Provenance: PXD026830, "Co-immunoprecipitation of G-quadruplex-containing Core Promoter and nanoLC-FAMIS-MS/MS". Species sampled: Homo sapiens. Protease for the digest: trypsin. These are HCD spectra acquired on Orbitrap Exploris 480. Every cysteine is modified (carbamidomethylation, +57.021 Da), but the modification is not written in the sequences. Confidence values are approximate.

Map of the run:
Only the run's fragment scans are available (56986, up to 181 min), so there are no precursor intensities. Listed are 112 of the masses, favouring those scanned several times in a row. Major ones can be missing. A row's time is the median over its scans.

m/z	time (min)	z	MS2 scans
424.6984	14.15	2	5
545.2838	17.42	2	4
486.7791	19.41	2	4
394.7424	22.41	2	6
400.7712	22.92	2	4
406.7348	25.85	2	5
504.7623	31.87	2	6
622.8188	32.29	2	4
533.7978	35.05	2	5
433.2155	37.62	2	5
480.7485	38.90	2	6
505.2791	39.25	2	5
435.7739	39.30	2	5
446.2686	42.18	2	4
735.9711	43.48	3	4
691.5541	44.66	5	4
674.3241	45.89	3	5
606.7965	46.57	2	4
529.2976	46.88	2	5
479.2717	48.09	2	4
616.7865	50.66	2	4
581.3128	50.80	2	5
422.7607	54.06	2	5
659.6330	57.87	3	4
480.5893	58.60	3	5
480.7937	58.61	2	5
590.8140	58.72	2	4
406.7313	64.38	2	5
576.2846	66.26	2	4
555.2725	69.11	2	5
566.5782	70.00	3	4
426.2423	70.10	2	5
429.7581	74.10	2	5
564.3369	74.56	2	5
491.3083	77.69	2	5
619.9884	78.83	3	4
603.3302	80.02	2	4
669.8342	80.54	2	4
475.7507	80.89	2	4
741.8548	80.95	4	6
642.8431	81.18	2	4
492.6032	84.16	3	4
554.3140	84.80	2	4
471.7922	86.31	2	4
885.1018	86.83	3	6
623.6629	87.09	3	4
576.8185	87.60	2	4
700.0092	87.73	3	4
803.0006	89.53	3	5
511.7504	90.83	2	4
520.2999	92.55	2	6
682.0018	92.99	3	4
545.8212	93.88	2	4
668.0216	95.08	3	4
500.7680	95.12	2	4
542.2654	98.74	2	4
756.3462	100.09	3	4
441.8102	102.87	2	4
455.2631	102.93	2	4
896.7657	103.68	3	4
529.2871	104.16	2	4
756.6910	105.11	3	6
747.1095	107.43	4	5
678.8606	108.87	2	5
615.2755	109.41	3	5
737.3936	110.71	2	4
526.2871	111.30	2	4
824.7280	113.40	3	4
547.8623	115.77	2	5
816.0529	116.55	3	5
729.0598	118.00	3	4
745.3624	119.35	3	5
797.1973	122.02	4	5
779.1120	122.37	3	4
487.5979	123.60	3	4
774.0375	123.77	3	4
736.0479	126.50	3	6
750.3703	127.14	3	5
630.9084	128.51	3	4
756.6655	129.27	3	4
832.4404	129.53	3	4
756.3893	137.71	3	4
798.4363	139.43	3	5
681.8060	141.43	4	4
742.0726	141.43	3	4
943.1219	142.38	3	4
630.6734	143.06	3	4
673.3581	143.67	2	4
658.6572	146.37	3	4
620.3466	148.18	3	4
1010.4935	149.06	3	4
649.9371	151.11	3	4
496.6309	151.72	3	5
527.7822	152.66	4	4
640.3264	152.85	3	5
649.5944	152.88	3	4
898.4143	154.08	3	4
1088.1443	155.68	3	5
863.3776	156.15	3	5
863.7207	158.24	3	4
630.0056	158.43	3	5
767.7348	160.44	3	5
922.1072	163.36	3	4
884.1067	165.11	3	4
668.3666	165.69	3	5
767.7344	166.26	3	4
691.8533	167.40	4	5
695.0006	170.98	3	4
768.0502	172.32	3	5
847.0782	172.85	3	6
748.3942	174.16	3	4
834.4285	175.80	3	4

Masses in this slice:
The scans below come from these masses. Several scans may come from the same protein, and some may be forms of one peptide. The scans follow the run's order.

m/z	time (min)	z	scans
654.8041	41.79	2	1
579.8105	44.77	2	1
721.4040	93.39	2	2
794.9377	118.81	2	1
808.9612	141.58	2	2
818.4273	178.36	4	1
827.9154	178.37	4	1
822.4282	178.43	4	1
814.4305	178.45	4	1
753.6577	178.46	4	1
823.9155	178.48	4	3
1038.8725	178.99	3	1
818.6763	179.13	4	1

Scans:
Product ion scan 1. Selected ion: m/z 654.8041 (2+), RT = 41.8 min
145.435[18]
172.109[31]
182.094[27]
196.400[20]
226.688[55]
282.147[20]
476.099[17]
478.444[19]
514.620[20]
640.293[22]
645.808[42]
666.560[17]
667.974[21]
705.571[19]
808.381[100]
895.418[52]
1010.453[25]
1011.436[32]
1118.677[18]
Possible sequences:
- QAVDSPAASFCR (0.90)
What each peak is:
* 172.109 = a2
* 182.094 = b2-H2O
* 282.147 = b3-NH3
* 640.293 = y5
* 645.808 = parent-H2O 2+
* 808.381 = y7
* 895.418 = y8
* 1010.453 = y9

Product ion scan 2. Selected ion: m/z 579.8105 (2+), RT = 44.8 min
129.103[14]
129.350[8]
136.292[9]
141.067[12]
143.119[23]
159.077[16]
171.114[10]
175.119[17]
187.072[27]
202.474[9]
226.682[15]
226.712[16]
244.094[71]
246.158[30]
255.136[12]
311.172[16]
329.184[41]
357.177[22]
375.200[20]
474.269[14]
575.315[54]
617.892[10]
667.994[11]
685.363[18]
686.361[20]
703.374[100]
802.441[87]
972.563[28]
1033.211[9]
Possible sequences:
- GEGLVQTVEAR (0.99)
What each peak is:
* 143.119 = int GL-CO
* 159.077 = a2
* 171.114 = int GL
* 175.119 = y1
* 187.072 = b2
* 244.094 = b3
* 246.158 = y2
* 329.184 = a4
* 357.177 = b4
* 375.200 = y3
* 474.269 = y4
* 575.315 = y5
* 685.363 = b7
* 703.374 = y6
* 802.441 = y7
* 972.563 = y9

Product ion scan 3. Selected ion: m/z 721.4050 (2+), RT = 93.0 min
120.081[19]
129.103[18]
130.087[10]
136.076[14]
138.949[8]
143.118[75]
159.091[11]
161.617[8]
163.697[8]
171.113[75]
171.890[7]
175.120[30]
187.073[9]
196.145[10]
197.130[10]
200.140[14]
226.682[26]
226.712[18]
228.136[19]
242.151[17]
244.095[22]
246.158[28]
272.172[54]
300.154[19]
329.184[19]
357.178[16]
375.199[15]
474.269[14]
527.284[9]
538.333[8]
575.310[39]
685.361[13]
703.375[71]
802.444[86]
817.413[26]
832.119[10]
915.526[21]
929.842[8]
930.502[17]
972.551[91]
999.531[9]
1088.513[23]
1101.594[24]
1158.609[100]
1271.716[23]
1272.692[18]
Against scan 2, the neutral mass is about 283.19 Da heavier. The peaks in common include scan 2's y1, y2, y3, y4, y6, y7 and y9. Moved by the same mass: scan 2's b3 to 527.284 (b6 here).
Possible sequences:
- AVLGEGLVQTVEAR (0.99)
What each peak is:
* 143.118 = a2
* 171.113 = b2
* 175.120 = y1
* 187.073 = int GE
* 200.140 = int VQ-CO
* 228.136 = int VQ
* 244.095 = int GEG
* 246.158 = y2
* 300.154 = int LGE
* 329.184 = int VQT
* 357.178 = int LGEG
* 375.199 = y3
* 474.269 = y4
* 527.284 = b6
* 685.361 = y6-H2O
* 703.375 = y6
* 802.444 = y7
* 915.526 = y8
* 972.551 = y9
* 1101.594 = y10
* 1158.609 = y11

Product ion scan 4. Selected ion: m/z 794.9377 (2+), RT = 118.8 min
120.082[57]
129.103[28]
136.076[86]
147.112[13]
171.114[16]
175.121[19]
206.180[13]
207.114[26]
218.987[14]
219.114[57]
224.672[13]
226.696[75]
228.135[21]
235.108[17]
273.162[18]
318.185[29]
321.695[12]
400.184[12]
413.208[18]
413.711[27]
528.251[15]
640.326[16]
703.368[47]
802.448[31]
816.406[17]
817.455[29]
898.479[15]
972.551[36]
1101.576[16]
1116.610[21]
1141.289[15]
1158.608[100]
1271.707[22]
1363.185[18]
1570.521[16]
Relative to scan 3, this peptide measures about 147.07 Da heavier. The peaks in common include scan 3's y1, y6, y7, y9, y10 and y11. Moved by the same mass: scan 3's b2 to 318.185 (b3 here).
Possible sequences:
- FAVLGEGLVQTVEAR (0.99)
What each peak is:
* 120.082 = Imm-F
* 171.114 = int AV
* 175.121 = y1
* 219.114 = b2
* 228.135 = int VQ
* 318.185 = b3
* 703.368 = y6
* 802.448 = y7
* 972.551 = y9
* 1101.576 = y10
* 1158.608 = y11
* 1271.707 = y12

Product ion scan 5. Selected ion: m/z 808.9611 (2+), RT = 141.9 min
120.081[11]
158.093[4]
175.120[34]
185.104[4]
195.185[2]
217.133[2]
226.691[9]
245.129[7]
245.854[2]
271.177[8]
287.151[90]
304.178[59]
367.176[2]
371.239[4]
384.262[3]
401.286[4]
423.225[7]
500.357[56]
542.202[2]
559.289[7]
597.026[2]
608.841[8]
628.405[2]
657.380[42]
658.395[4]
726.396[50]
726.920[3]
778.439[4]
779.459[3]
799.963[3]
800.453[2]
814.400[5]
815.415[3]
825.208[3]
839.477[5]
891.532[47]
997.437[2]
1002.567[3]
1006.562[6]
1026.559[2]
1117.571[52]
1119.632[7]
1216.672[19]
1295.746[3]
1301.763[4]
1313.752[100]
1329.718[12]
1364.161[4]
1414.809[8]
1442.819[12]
Possible sequences:
- FRPPLDIYDVLIR (0.99)
What each peak is:
* 120.081 = Imm-F
* 158.093 = y1-NH3
* 175.120 = y1
* 271.177 = y2-NH3
* 287.151 = b2-NH3
* 304.178 = b2
* 384.262 = y3-NH3
* 401.286 = y3
* 423.225 = int PPLD
* 500.357 = y4
* 559.289 = b9 2+
* 657.380 = y11 2+
* 726.396 = b6
* 726.920 = y12-NH3 2+
* 778.439 = y6
* 799.963 = parent-H2O 2+
* 800.453 = parent-NH3 2+
* 839.477 = b7
* 891.532 = y7
* 1006.562 = y8
* 1117.571 = b9
* 1119.632 = y9
* 1295.746 = y11-H2O
* 1313.752 = y11
* 1329.718 = b11
* 1414.809 = a12
* 1442.819 = b12

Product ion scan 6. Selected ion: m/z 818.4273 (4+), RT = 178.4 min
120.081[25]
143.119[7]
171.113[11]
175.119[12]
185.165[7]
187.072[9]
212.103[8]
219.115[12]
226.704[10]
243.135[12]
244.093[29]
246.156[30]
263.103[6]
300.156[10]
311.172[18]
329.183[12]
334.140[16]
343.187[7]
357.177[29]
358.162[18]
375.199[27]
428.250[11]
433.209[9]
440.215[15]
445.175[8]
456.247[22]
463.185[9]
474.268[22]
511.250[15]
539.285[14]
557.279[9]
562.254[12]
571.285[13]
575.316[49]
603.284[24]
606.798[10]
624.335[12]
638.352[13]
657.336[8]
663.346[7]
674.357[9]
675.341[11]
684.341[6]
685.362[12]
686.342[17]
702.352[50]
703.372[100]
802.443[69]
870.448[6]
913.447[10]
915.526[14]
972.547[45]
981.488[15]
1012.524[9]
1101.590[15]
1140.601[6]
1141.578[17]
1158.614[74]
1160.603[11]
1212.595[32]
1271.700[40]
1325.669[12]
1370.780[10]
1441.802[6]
Against scan 4, this peptide measures about 1681.82 Da heavier. Shared peaks include scan 4's y1, y6, y7, y9, y10, y11 and y12.
Possible sequences:
- GGELVM(ox)VPNVEAILEDFAVLGEGLVQTVEAR (0.99)
What each peak is:
* 120.081 = Imm-F
* 143.119 = int AV-CO
* 171.113 = int AV
* 175.119 = y1
* 187.072 = int GE
* 212.103 = int PN
* 219.115 = int FA
* 243.135 = int EL
* 244.093 = b3
* 246.156 = y2
* 263.103 = int DF
* 300.156 = int GEL
* 311.172 = int VPN
* 329.183 = a4
* 334.140 = int DFA
* 343.187 = y6-H2O 2+
* 357.177 = b4
* 358.162 = int LED
* 375.199 = y3
* 428.250 = a5
* 433.209 = int DFAV
* 440.215 = int PNVE
* 456.247 = b5
* 463.185 = int EDFA
* 474.268 = y4
* 511.250 = int PNVEA
* 539.285 = b6-CH4SO
* 575.316 = y5
* 603.284 = b6
* 624.335 = int PNVEAI
* 638.352 = b7-CH4SO
* 674.357 = a7
* 684.341 = b7-H2O
* 685.362 = y6-H2O
* 686.342 = y6-NH3
* 702.352 = b7
* 703.372 = y6
* 802.443 = y7
* 913.447 = b9
* 915.526 = y8
* 972.547 = y9
* 1012.524 = b10
* 1101.590 = y10
* 1140.601 = y11-H2O
* 1158.614 = y11
* 1212.595 = b12
* 1271.700 = y12
* 1325.669 = b13
* 1441.802 = y14

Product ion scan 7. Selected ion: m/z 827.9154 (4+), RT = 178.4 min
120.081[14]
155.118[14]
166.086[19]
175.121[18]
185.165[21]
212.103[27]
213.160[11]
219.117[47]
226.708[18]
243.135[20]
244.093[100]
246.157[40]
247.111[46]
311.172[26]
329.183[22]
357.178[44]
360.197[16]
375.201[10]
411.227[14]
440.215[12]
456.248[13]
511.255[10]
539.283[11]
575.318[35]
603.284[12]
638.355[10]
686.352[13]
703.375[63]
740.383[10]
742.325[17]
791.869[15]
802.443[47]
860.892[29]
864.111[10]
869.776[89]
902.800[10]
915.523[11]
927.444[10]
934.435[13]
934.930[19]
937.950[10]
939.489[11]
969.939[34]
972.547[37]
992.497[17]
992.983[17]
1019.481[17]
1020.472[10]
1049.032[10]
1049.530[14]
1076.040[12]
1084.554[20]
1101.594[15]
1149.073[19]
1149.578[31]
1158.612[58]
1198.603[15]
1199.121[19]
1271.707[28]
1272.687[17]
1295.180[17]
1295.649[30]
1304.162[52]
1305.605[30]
Against scan 6, this peptide measures about 37.95 Da heavier. Recurring here: scan 6's y5, y6, y7, y8, y9, y10, y11 and y12.
Possible sequences:
- GGELVM(ox)VPNVEAILEDFAVLGEGLVQTVEAR and a calcium ion in place of two protons (+37.947 Da), position not fixed by the fragments (0.90)
What each peak is:
* 120.081 = Imm-F
* 175.121 = y1
* 185.165 = int LV-CO
* 212.103 = int PN
* 213.160 = int LV
* 219.117 = int VM(ox)-CO
* 243.135 = int EL
* 244.093 = b3
* 246.157 = y2
* 247.111 = int VM(ox)
* 311.172 = int VPN
* 329.183 = a4
* 357.178 = b4
* 360.197 = int LVM(ox)
* 375.201 = y3
* 440.215 = int PNVE
* 456.248 = b5
* 511.255 = int PNVEA
* 539.283 = b6-CH4SO
* 575.318 = y5
* 603.284 = b6
* 638.355 = b7-CH4SO
* 686.352 = y6-NH3
* 703.375 = y6
* 802.443 = y7
* 915.523 = y8
* 927.444 = y17-NH3 2+
* 972.547 = y9
* 992.497 = y18 2+
* 1049.032 = y19 2+
* 1049.530 = y19 2+ isotope
* 1076.040 = y20-NH3 2+
* 1084.554 = y20 2+
* 1101.594 = y10
* 1149.073 = y21 2+
* 1149.578 = y21 2+ isotope
* 1158.612 = y11
* 1198.603 = y22 2+
* 1271.707 = y12
* 1295.649 = y24-NH3 2+
* 1304.162 = y24 2+

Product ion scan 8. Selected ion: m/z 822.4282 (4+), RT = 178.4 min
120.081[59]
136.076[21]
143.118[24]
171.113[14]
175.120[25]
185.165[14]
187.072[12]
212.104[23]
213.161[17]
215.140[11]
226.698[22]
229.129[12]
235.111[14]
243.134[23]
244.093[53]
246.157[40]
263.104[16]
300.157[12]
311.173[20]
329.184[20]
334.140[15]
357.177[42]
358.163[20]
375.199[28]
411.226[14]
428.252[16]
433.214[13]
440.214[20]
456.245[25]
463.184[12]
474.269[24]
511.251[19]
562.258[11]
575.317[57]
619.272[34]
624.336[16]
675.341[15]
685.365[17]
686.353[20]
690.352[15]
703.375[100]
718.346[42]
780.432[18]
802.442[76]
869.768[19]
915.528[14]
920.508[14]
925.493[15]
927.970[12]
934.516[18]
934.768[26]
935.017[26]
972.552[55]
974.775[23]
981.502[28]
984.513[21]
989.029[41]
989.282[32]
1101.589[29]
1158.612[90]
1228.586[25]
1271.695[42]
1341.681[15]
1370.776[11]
Relative to scan 6, this peptide measures about 16.00 Da heavier. The peaks in common include that scan's y5, y6, y7, y8, y9, y10, y11 and y12. Moved by the same mass: that scan's b7 to 718.346, b12 to 1228.586, b13 to 1341.681.
Possible sequences:
- GGELVM(diox)VPNVEAILEDFAVLGEGLVQTVEAR (0.90)
What each peak is:
* 120.081 = Imm-F
* 143.118 = int AV-CO
* 171.113 = int AV
* 175.120 = y1
* 185.165 = int LV-CO
* 187.072 = int GE
* 212.104 = int PN
* 213.161 = int LV
* 215.140 = int EL-CO
* 229.129 = y2-NH3
* 235.111 = int VM(diox)-CO
* 243.134 = int EL
* 244.093 = b3
* 246.157 = y2
* 263.104 = int VM(diox)
* 300.157 = int GEL
* 311.173 = int VPN
* 329.184 = a4
* 334.140 = int DFA
* 357.177 = b4
* 358.163 = int LED
* 375.199 = y3
* 428.252 = a5
* 440.214 = int PNVE
* 456.245 = b5
* 463.184 = int EDFA
* 474.269 = y4
* 511.251 = int PNVEA
* 575.317 = y5
* 619.272 = b6
* 624.336 = int PNVEAI
* 685.365 = y6-H2O
* 686.353 = y6-NH3
* 690.352 = a7
* 703.375 = y6
* 718.346 = b7
* 802.442 = y7
* 915.528 = y8
* 972.552 = y9
* 1101.589 = y10
* 1158.612 = y11
* 1228.586 = b12
* 1271.695 = y12
* 1341.681 = b13
* 1370.776 = y13

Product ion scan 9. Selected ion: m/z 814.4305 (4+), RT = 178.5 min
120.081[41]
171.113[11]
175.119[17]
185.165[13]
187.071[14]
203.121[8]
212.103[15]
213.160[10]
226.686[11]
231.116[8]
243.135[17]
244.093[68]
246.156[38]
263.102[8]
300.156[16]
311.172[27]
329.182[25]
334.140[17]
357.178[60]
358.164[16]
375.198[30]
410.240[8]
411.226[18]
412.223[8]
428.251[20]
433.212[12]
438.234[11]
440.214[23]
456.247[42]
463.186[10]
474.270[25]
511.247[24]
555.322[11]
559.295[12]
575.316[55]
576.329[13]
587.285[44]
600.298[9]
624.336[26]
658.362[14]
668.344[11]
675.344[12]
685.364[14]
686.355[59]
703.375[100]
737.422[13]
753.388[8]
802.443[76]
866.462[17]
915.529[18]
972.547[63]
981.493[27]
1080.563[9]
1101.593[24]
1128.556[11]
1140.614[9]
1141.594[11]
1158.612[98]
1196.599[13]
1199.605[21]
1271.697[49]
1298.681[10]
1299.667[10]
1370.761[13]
Against scan 6, this peptide measures about 15.99 Da lighter. Shared peaks include scan 6's y5, y6, y7, y8, y9, y10, y11 and y12. Shifted by that mass: scan 6's b6 to 587.285, b7 to 686.355, b12 to 1196.599.
Possible sequences:
- GGELVMVPNVEAILEDFAVLGEGLVQTVEAR (0.99)
What each peak is:
* 120.081 = Imm-F
* 171.113 = int AV
* 175.119 = y1
* 185.165 = int LV-CO
* 187.071 = int GE
* 203.121 = int VM-CO
* 212.103 = int PN
* 213.160 = int LV
* 231.116 = int VM
* 243.135 = int EL
* 244.093 = b3
* 246.156 = y2
* 263.102 = int DF
* 300.156 = int GEL
* 311.172 = int VPN
* 329.182 = a4
* 334.140 = int DFA
* 357.178 = b4
* 358.164 = int LED
* 375.198 = y3
* 410.240 = int VPNV
* 428.251 = a5
* 433.212 = int DFAV
* 438.234 = b5-H2O
* 440.214 = int PNVE
* 456.247 = b5
* 463.186 = int EDFA
* 474.270 = y4
* 559.295 = a6
* 575.316 = y5
* 587.285 = b6
* 624.336 = int PNVEAI
* 658.362 = a7
* 668.344 = b7-H2O
* 685.364 = y6-H2O
* 686.355 = b7
* 703.375 = y6
* 802.443 = y7
* 915.529 = y8
* 972.547 = y9
* 1101.593 = y10
* 1141.594 = y11-NH3
* 1158.612 = y11
* 1196.599 = b12
* 1271.697 = y12
* 1370.761 = y13

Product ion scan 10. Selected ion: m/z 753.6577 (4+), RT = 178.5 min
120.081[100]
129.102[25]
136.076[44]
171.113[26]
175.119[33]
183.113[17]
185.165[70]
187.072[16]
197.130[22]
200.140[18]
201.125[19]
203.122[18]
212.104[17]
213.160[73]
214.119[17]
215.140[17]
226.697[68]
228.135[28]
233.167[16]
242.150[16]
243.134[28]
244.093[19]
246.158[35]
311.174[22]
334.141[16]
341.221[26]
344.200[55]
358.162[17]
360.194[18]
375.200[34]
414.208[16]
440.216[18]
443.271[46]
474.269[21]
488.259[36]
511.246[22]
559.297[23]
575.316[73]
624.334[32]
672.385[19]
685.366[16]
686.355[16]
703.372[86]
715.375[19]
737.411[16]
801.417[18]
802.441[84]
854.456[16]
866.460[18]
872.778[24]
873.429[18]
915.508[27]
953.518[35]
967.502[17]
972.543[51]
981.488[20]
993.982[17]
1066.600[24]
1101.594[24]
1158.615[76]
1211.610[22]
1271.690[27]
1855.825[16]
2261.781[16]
Against scan 9, this peptide measures about 243.09 Da lighter. The peaks in common include scan 9's y4, y5, y6, y7, y9, y10, y11 and y12. Shifted by that mass: that scan's b5 to 213.160 (b2 here), b6 to 344.200 (b3 here), b7 to 443.271 (b4 here), b12 to 953.518 (b9 here).
Possible sequences:
- LVMVPNVEAILEDFAVLGEGLVQTVEAR (0.99)
What each peak is:
* 120.081 = Imm-F
* 171.113 = int AV
* 175.119 = y1
* 183.113 = int TV-H2O
* 185.165 = a2
* 187.072 = int GE
* 197.130 = int VP
* 200.140 = int VQ-CO
* 201.125 = int TV
* 212.104 = int PN
* 213.160 = b2
* 214.119 = int NV
* 215.140 = int LE-CO
* 228.135 = int VQ
* 243.134 = int LE
* 244.093 = int GEG
* 246.158 = y2
* 311.174 = int VPN
* 334.141 = int DFA
* 341.221 = int LVQ
* 344.200 = b3
* 358.162 = int LED
* 375.200 = y3
* 440.216 = int PNVE
* 443.271 = b4
* 474.269 = y4
* 575.316 = y5
* 624.334 = int PNVEAI
* 685.366 = y6-H2O
* 686.355 = y6-NH3
* 703.372 = y6
* 802.441 = y7
* 953.518 = b9
* 972.543 = y9
* 1066.600 = b10
* 1101.594 = y10
* 1158.615 = y11
* 1271.690 = y12

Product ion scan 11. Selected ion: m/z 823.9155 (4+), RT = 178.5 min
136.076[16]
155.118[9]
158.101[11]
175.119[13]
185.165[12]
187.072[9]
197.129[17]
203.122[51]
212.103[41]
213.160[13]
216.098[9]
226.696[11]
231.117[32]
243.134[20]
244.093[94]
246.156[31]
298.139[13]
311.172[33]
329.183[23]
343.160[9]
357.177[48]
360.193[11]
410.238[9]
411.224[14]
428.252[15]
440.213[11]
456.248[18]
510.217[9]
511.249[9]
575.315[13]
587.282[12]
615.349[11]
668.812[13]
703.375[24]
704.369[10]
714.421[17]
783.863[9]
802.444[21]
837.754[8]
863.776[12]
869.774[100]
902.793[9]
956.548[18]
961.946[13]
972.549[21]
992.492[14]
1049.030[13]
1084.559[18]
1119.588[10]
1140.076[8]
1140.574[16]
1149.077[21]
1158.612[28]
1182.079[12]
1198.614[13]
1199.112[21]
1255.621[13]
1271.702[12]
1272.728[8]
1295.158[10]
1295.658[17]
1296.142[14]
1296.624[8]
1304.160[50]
Relative to scan 7, the neutral mass is about 16.00 Da lighter. Recurring here: scan 7's y11, y12, y18 2+, y19 2+, y20 2+, y21 2+, y22 2+ and y24 2+. Shifted by that mass: scan 7's b6 to 587.282.
Possible sequences:
- GGELVMVPNVEAILEDFAVLGEGLVQTVEAR with a calcium ion in place of two protons (+37.947 Da); the site is not settled (0.90)
What each peak is:
* 175.119 = y1
* 185.165 = int LV-CO
* 187.072 = int GE
* 197.129 = int VP
* 203.122 = int VM-CO
* 212.103 = int PN
* 213.160 = int LV
* 216.098 = a3
* 231.117 = int VM
* 243.134 = int EL
* 244.093 = b3
* 246.156 = y2
* 311.172 = int VPN
* 329.183 = a4
* 343.160 = int NVE
* 357.177 = b4
* 410.238 = int VPNV
* 428.252 = a5
* 440.213 = int PNVE
* 456.248 = b5
* 511.249 = int PNVEA
* 575.315 = y5
* 587.282 = b6
* 703.375 = y6
* 802.444 = y7
* 972.549 = y9
* 992.492 = y18 2+
* 1049.030 = y19 2+
* 1084.559 = y20 2+
* 1140.076 = y21-H2O 2+
* 1140.574 = y21-H2O 2+ isotope
* 1149.077 = y21 2+
* 1158.612 = y11
* 1198.614 = y22 2+
* 1199.112 = y22 2+ isotope
* 1255.621 = y23 2+
* 1271.702 = y12
* 1295.158 = y24-H2O 2+
* 1295.658 = y24-H2O 2+ isotope
* 1304.160 = y24 2+

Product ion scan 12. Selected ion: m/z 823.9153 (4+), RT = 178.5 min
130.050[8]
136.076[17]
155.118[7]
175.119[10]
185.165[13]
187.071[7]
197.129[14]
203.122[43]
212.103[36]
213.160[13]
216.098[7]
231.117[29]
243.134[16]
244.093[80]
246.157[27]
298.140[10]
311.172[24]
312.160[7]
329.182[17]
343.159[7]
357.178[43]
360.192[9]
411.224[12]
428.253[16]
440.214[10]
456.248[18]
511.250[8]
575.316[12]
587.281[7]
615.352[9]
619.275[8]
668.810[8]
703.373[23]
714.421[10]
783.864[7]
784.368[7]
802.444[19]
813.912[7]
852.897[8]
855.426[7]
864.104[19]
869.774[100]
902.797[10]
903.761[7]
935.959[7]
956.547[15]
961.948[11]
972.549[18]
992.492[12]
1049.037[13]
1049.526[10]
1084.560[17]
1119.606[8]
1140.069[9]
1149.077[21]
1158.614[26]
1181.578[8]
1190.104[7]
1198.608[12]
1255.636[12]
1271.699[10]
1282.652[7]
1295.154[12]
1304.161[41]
Same precursor as scan 11 and at about the same time. Recurring here: scan 11's y12, y18 2+, y19 2+, y20 2+, y21 2+, y22 2+, y23 2+ and y24 2+.
Possible sequences:
- GGELVMVPNVEAILEDFAVLGEGLVQTVEAR plus a calcium ion in place of two protons (+37.947 Da), site not determined (0.90)
What each peak is:
* 175.119 = y1
* 185.165 = int LV-CO
* 187.071 = int GE
* 197.129 = int VP
* 203.122 = int VM-CO
* 212.103 = int PN
* 213.160 = int LV
* 216.098 = a3
* 231.117 = int VM
* 243.134 = int EL
* 244.093 = b3
* 246.157 = y2
* 311.172 = int VPN
* 329.182 = a4
* 357.178 = b4
* 428.253 = a5
* 440.214 = int PNVE
* 456.248 = b5
* 511.250 = int PNVEA
* 575.316 = y5
* 587.281 = b6
* 703.373 = y6
* 802.444 = y7
* 972.549 = y9
* 992.492 = y18 2+
* 1049.037 = y19 2+
* 1084.560 = y20 2+
* 1140.069 = y21-H2O 2+
* 1149.077 = y21 2+
* 1158.614 = y11
* 1190.104 = y22-NH3 2+
* 1198.608 = y22 2+
* 1255.636 = y23 2+
* 1271.699 = y12
* 1295.154 = y24-H2O 2+
* 1304.161 = y24 2+

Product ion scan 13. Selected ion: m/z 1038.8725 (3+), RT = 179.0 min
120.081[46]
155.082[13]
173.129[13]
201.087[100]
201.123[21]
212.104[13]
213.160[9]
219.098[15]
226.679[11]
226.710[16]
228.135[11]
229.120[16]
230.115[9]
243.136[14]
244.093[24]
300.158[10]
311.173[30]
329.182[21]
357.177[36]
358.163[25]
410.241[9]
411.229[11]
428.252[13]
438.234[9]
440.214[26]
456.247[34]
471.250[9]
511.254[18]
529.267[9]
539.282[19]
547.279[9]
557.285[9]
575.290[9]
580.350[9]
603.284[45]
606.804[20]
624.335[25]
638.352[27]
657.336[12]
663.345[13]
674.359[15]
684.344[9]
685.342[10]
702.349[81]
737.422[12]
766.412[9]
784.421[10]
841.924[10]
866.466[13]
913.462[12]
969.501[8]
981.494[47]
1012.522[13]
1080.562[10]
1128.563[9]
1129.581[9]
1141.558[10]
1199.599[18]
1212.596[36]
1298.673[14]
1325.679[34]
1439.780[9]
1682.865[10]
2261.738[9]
Compared with scan 6, this peptide measures about 156.08 Da lighter. Shared peaks include that scan's b3, b4, b5, b6, b7, b10, b12 and b13. Shifted by that mass: that scan's y6 to 547.279 (y5 here).
Possible sequences:
- GGELVM(ox)VPNVEAILEDFAVLGEGLVQTVEA (0.90)
What each peak is:
* 120.081 = Imm-F
* 173.129 = int TV-CO
* 201.087 = y2-H2O
* 201.123 = int TV
* 212.104 = int PN
* 213.160 = int LV
* 219.098 = y2
* 228.135 = int VQ
* 229.120 = int VE
* 230.115 = int QT
* 243.136 = int EL
* 244.093 = b3
* 300.158 = y3-H2O
* 311.173 = int VPN
* 329.182 = a4
* 357.177 = b4
* 358.163 = int LED
* 410.241 = int VPNV
* 428.252 = a5
* 438.234 = b5-H2O
* 440.214 = int PNVE
* 456.247 = b5
* 511.254 = int PNVEA
* 529.267 = y5-H2O
* 539.282 = b6-CH4SO
* 547.279 = y5
* 575.290 = a6
* 603.284 = b6
* 624.335 = int PNVEAI
* 638.352 = b7-CH4SO
* 674.359 = a7
* 684.344 = b7-H2O
* 702.349 = b7
* 1012.522 = b10
* 1141.558 = b11
* 1212.596 = b12
* 1325.679 = b13

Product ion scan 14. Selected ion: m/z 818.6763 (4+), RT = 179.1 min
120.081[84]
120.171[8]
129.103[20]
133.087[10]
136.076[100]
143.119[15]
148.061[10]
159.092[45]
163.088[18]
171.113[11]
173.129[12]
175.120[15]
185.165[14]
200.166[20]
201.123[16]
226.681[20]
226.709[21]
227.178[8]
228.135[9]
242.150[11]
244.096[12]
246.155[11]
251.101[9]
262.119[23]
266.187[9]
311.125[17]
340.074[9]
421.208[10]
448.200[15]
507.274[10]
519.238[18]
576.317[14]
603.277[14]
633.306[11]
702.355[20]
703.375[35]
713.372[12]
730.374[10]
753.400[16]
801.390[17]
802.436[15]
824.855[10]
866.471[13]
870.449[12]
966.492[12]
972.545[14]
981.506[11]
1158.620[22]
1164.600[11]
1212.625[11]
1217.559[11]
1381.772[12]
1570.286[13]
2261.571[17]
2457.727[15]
Possible sequences:
- GGELVM(ox)VPNVEAILEDFAVLGEGLVQTVEAR with an M+1 precursor (0.45)
- GGELVM(ox)VPN(deam)VEAILEDFAVLGEGLVQTVEAR (0.45)
A deamidated peptide is hard to tell from a heavier isotope of the unmodified one.
What each peak is under the best match:
* 120.081 = Imm-F
* 175.120 = y1
* 244.096 = b3
* 246.155 = y2
* 603.277 = b6
* 702.355 = b7
* 703.375 = y6
* 802.436 = y7
* 972.545 = y9
* 1158.620 = y11
* 1570.286 = y29-NH3 2+

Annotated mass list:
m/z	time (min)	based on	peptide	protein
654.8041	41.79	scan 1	QAVDSPAASFCR	NOL6
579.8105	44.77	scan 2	GEGLVQTVEAR	NOL6
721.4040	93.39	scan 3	AVLGEGLVQTVEAR	NOL6
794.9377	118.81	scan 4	FAVLGEGLVQTVEAR	NOL6
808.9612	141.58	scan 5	FRPPLDIYDVLIR	NOL6
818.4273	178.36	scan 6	GGELVM(ox)VPNVEAILEDFAVLGEGLVQTVEAR	NOL6
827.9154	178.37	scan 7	GGELVM(ox)VPNVEAILEDFAVLGEGLVQTVEAR plus a calcium ion in place of two protons (+37.947 Da), site not determined	NOL6
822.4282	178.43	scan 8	GGELVM(diox)VPNVEAILEDFAVLGEGLVQTVEAR	NOL6
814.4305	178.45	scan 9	GGELVMVPNVEAILEDFAVLGEGLVQTVEAR	NOL6
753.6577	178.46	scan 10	LVMVPNVEAILEDFAVLGEGLVQTVEAR	NOL6
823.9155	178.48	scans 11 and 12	GGELVMVPNVEAILEDFAVLGEGLVQTVEAR with a calcium ion in place of two protons (+37.947 Da) (unlocalised)	NOL6
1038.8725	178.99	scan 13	GGELVM(ox)VPNVEAILEDFAVLGEGLVQTVEA	NOL6
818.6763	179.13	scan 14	GGELVM(ox)VPNVEAILEDFAVLGEGLVQTVEAR with an M+1 precursor (uncertain)	NOL6

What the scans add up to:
- Scans 1, 2, 3, 4, 5, 6, 7, 8, 9, 10, 11, 12, 13 and 14: 8 peptides of Nucleolar protein 6 (NOL6, Q9H6R4). These scans cover residues 1001-1013, 1024-1035 and 1110-1140 of its 1146 residues.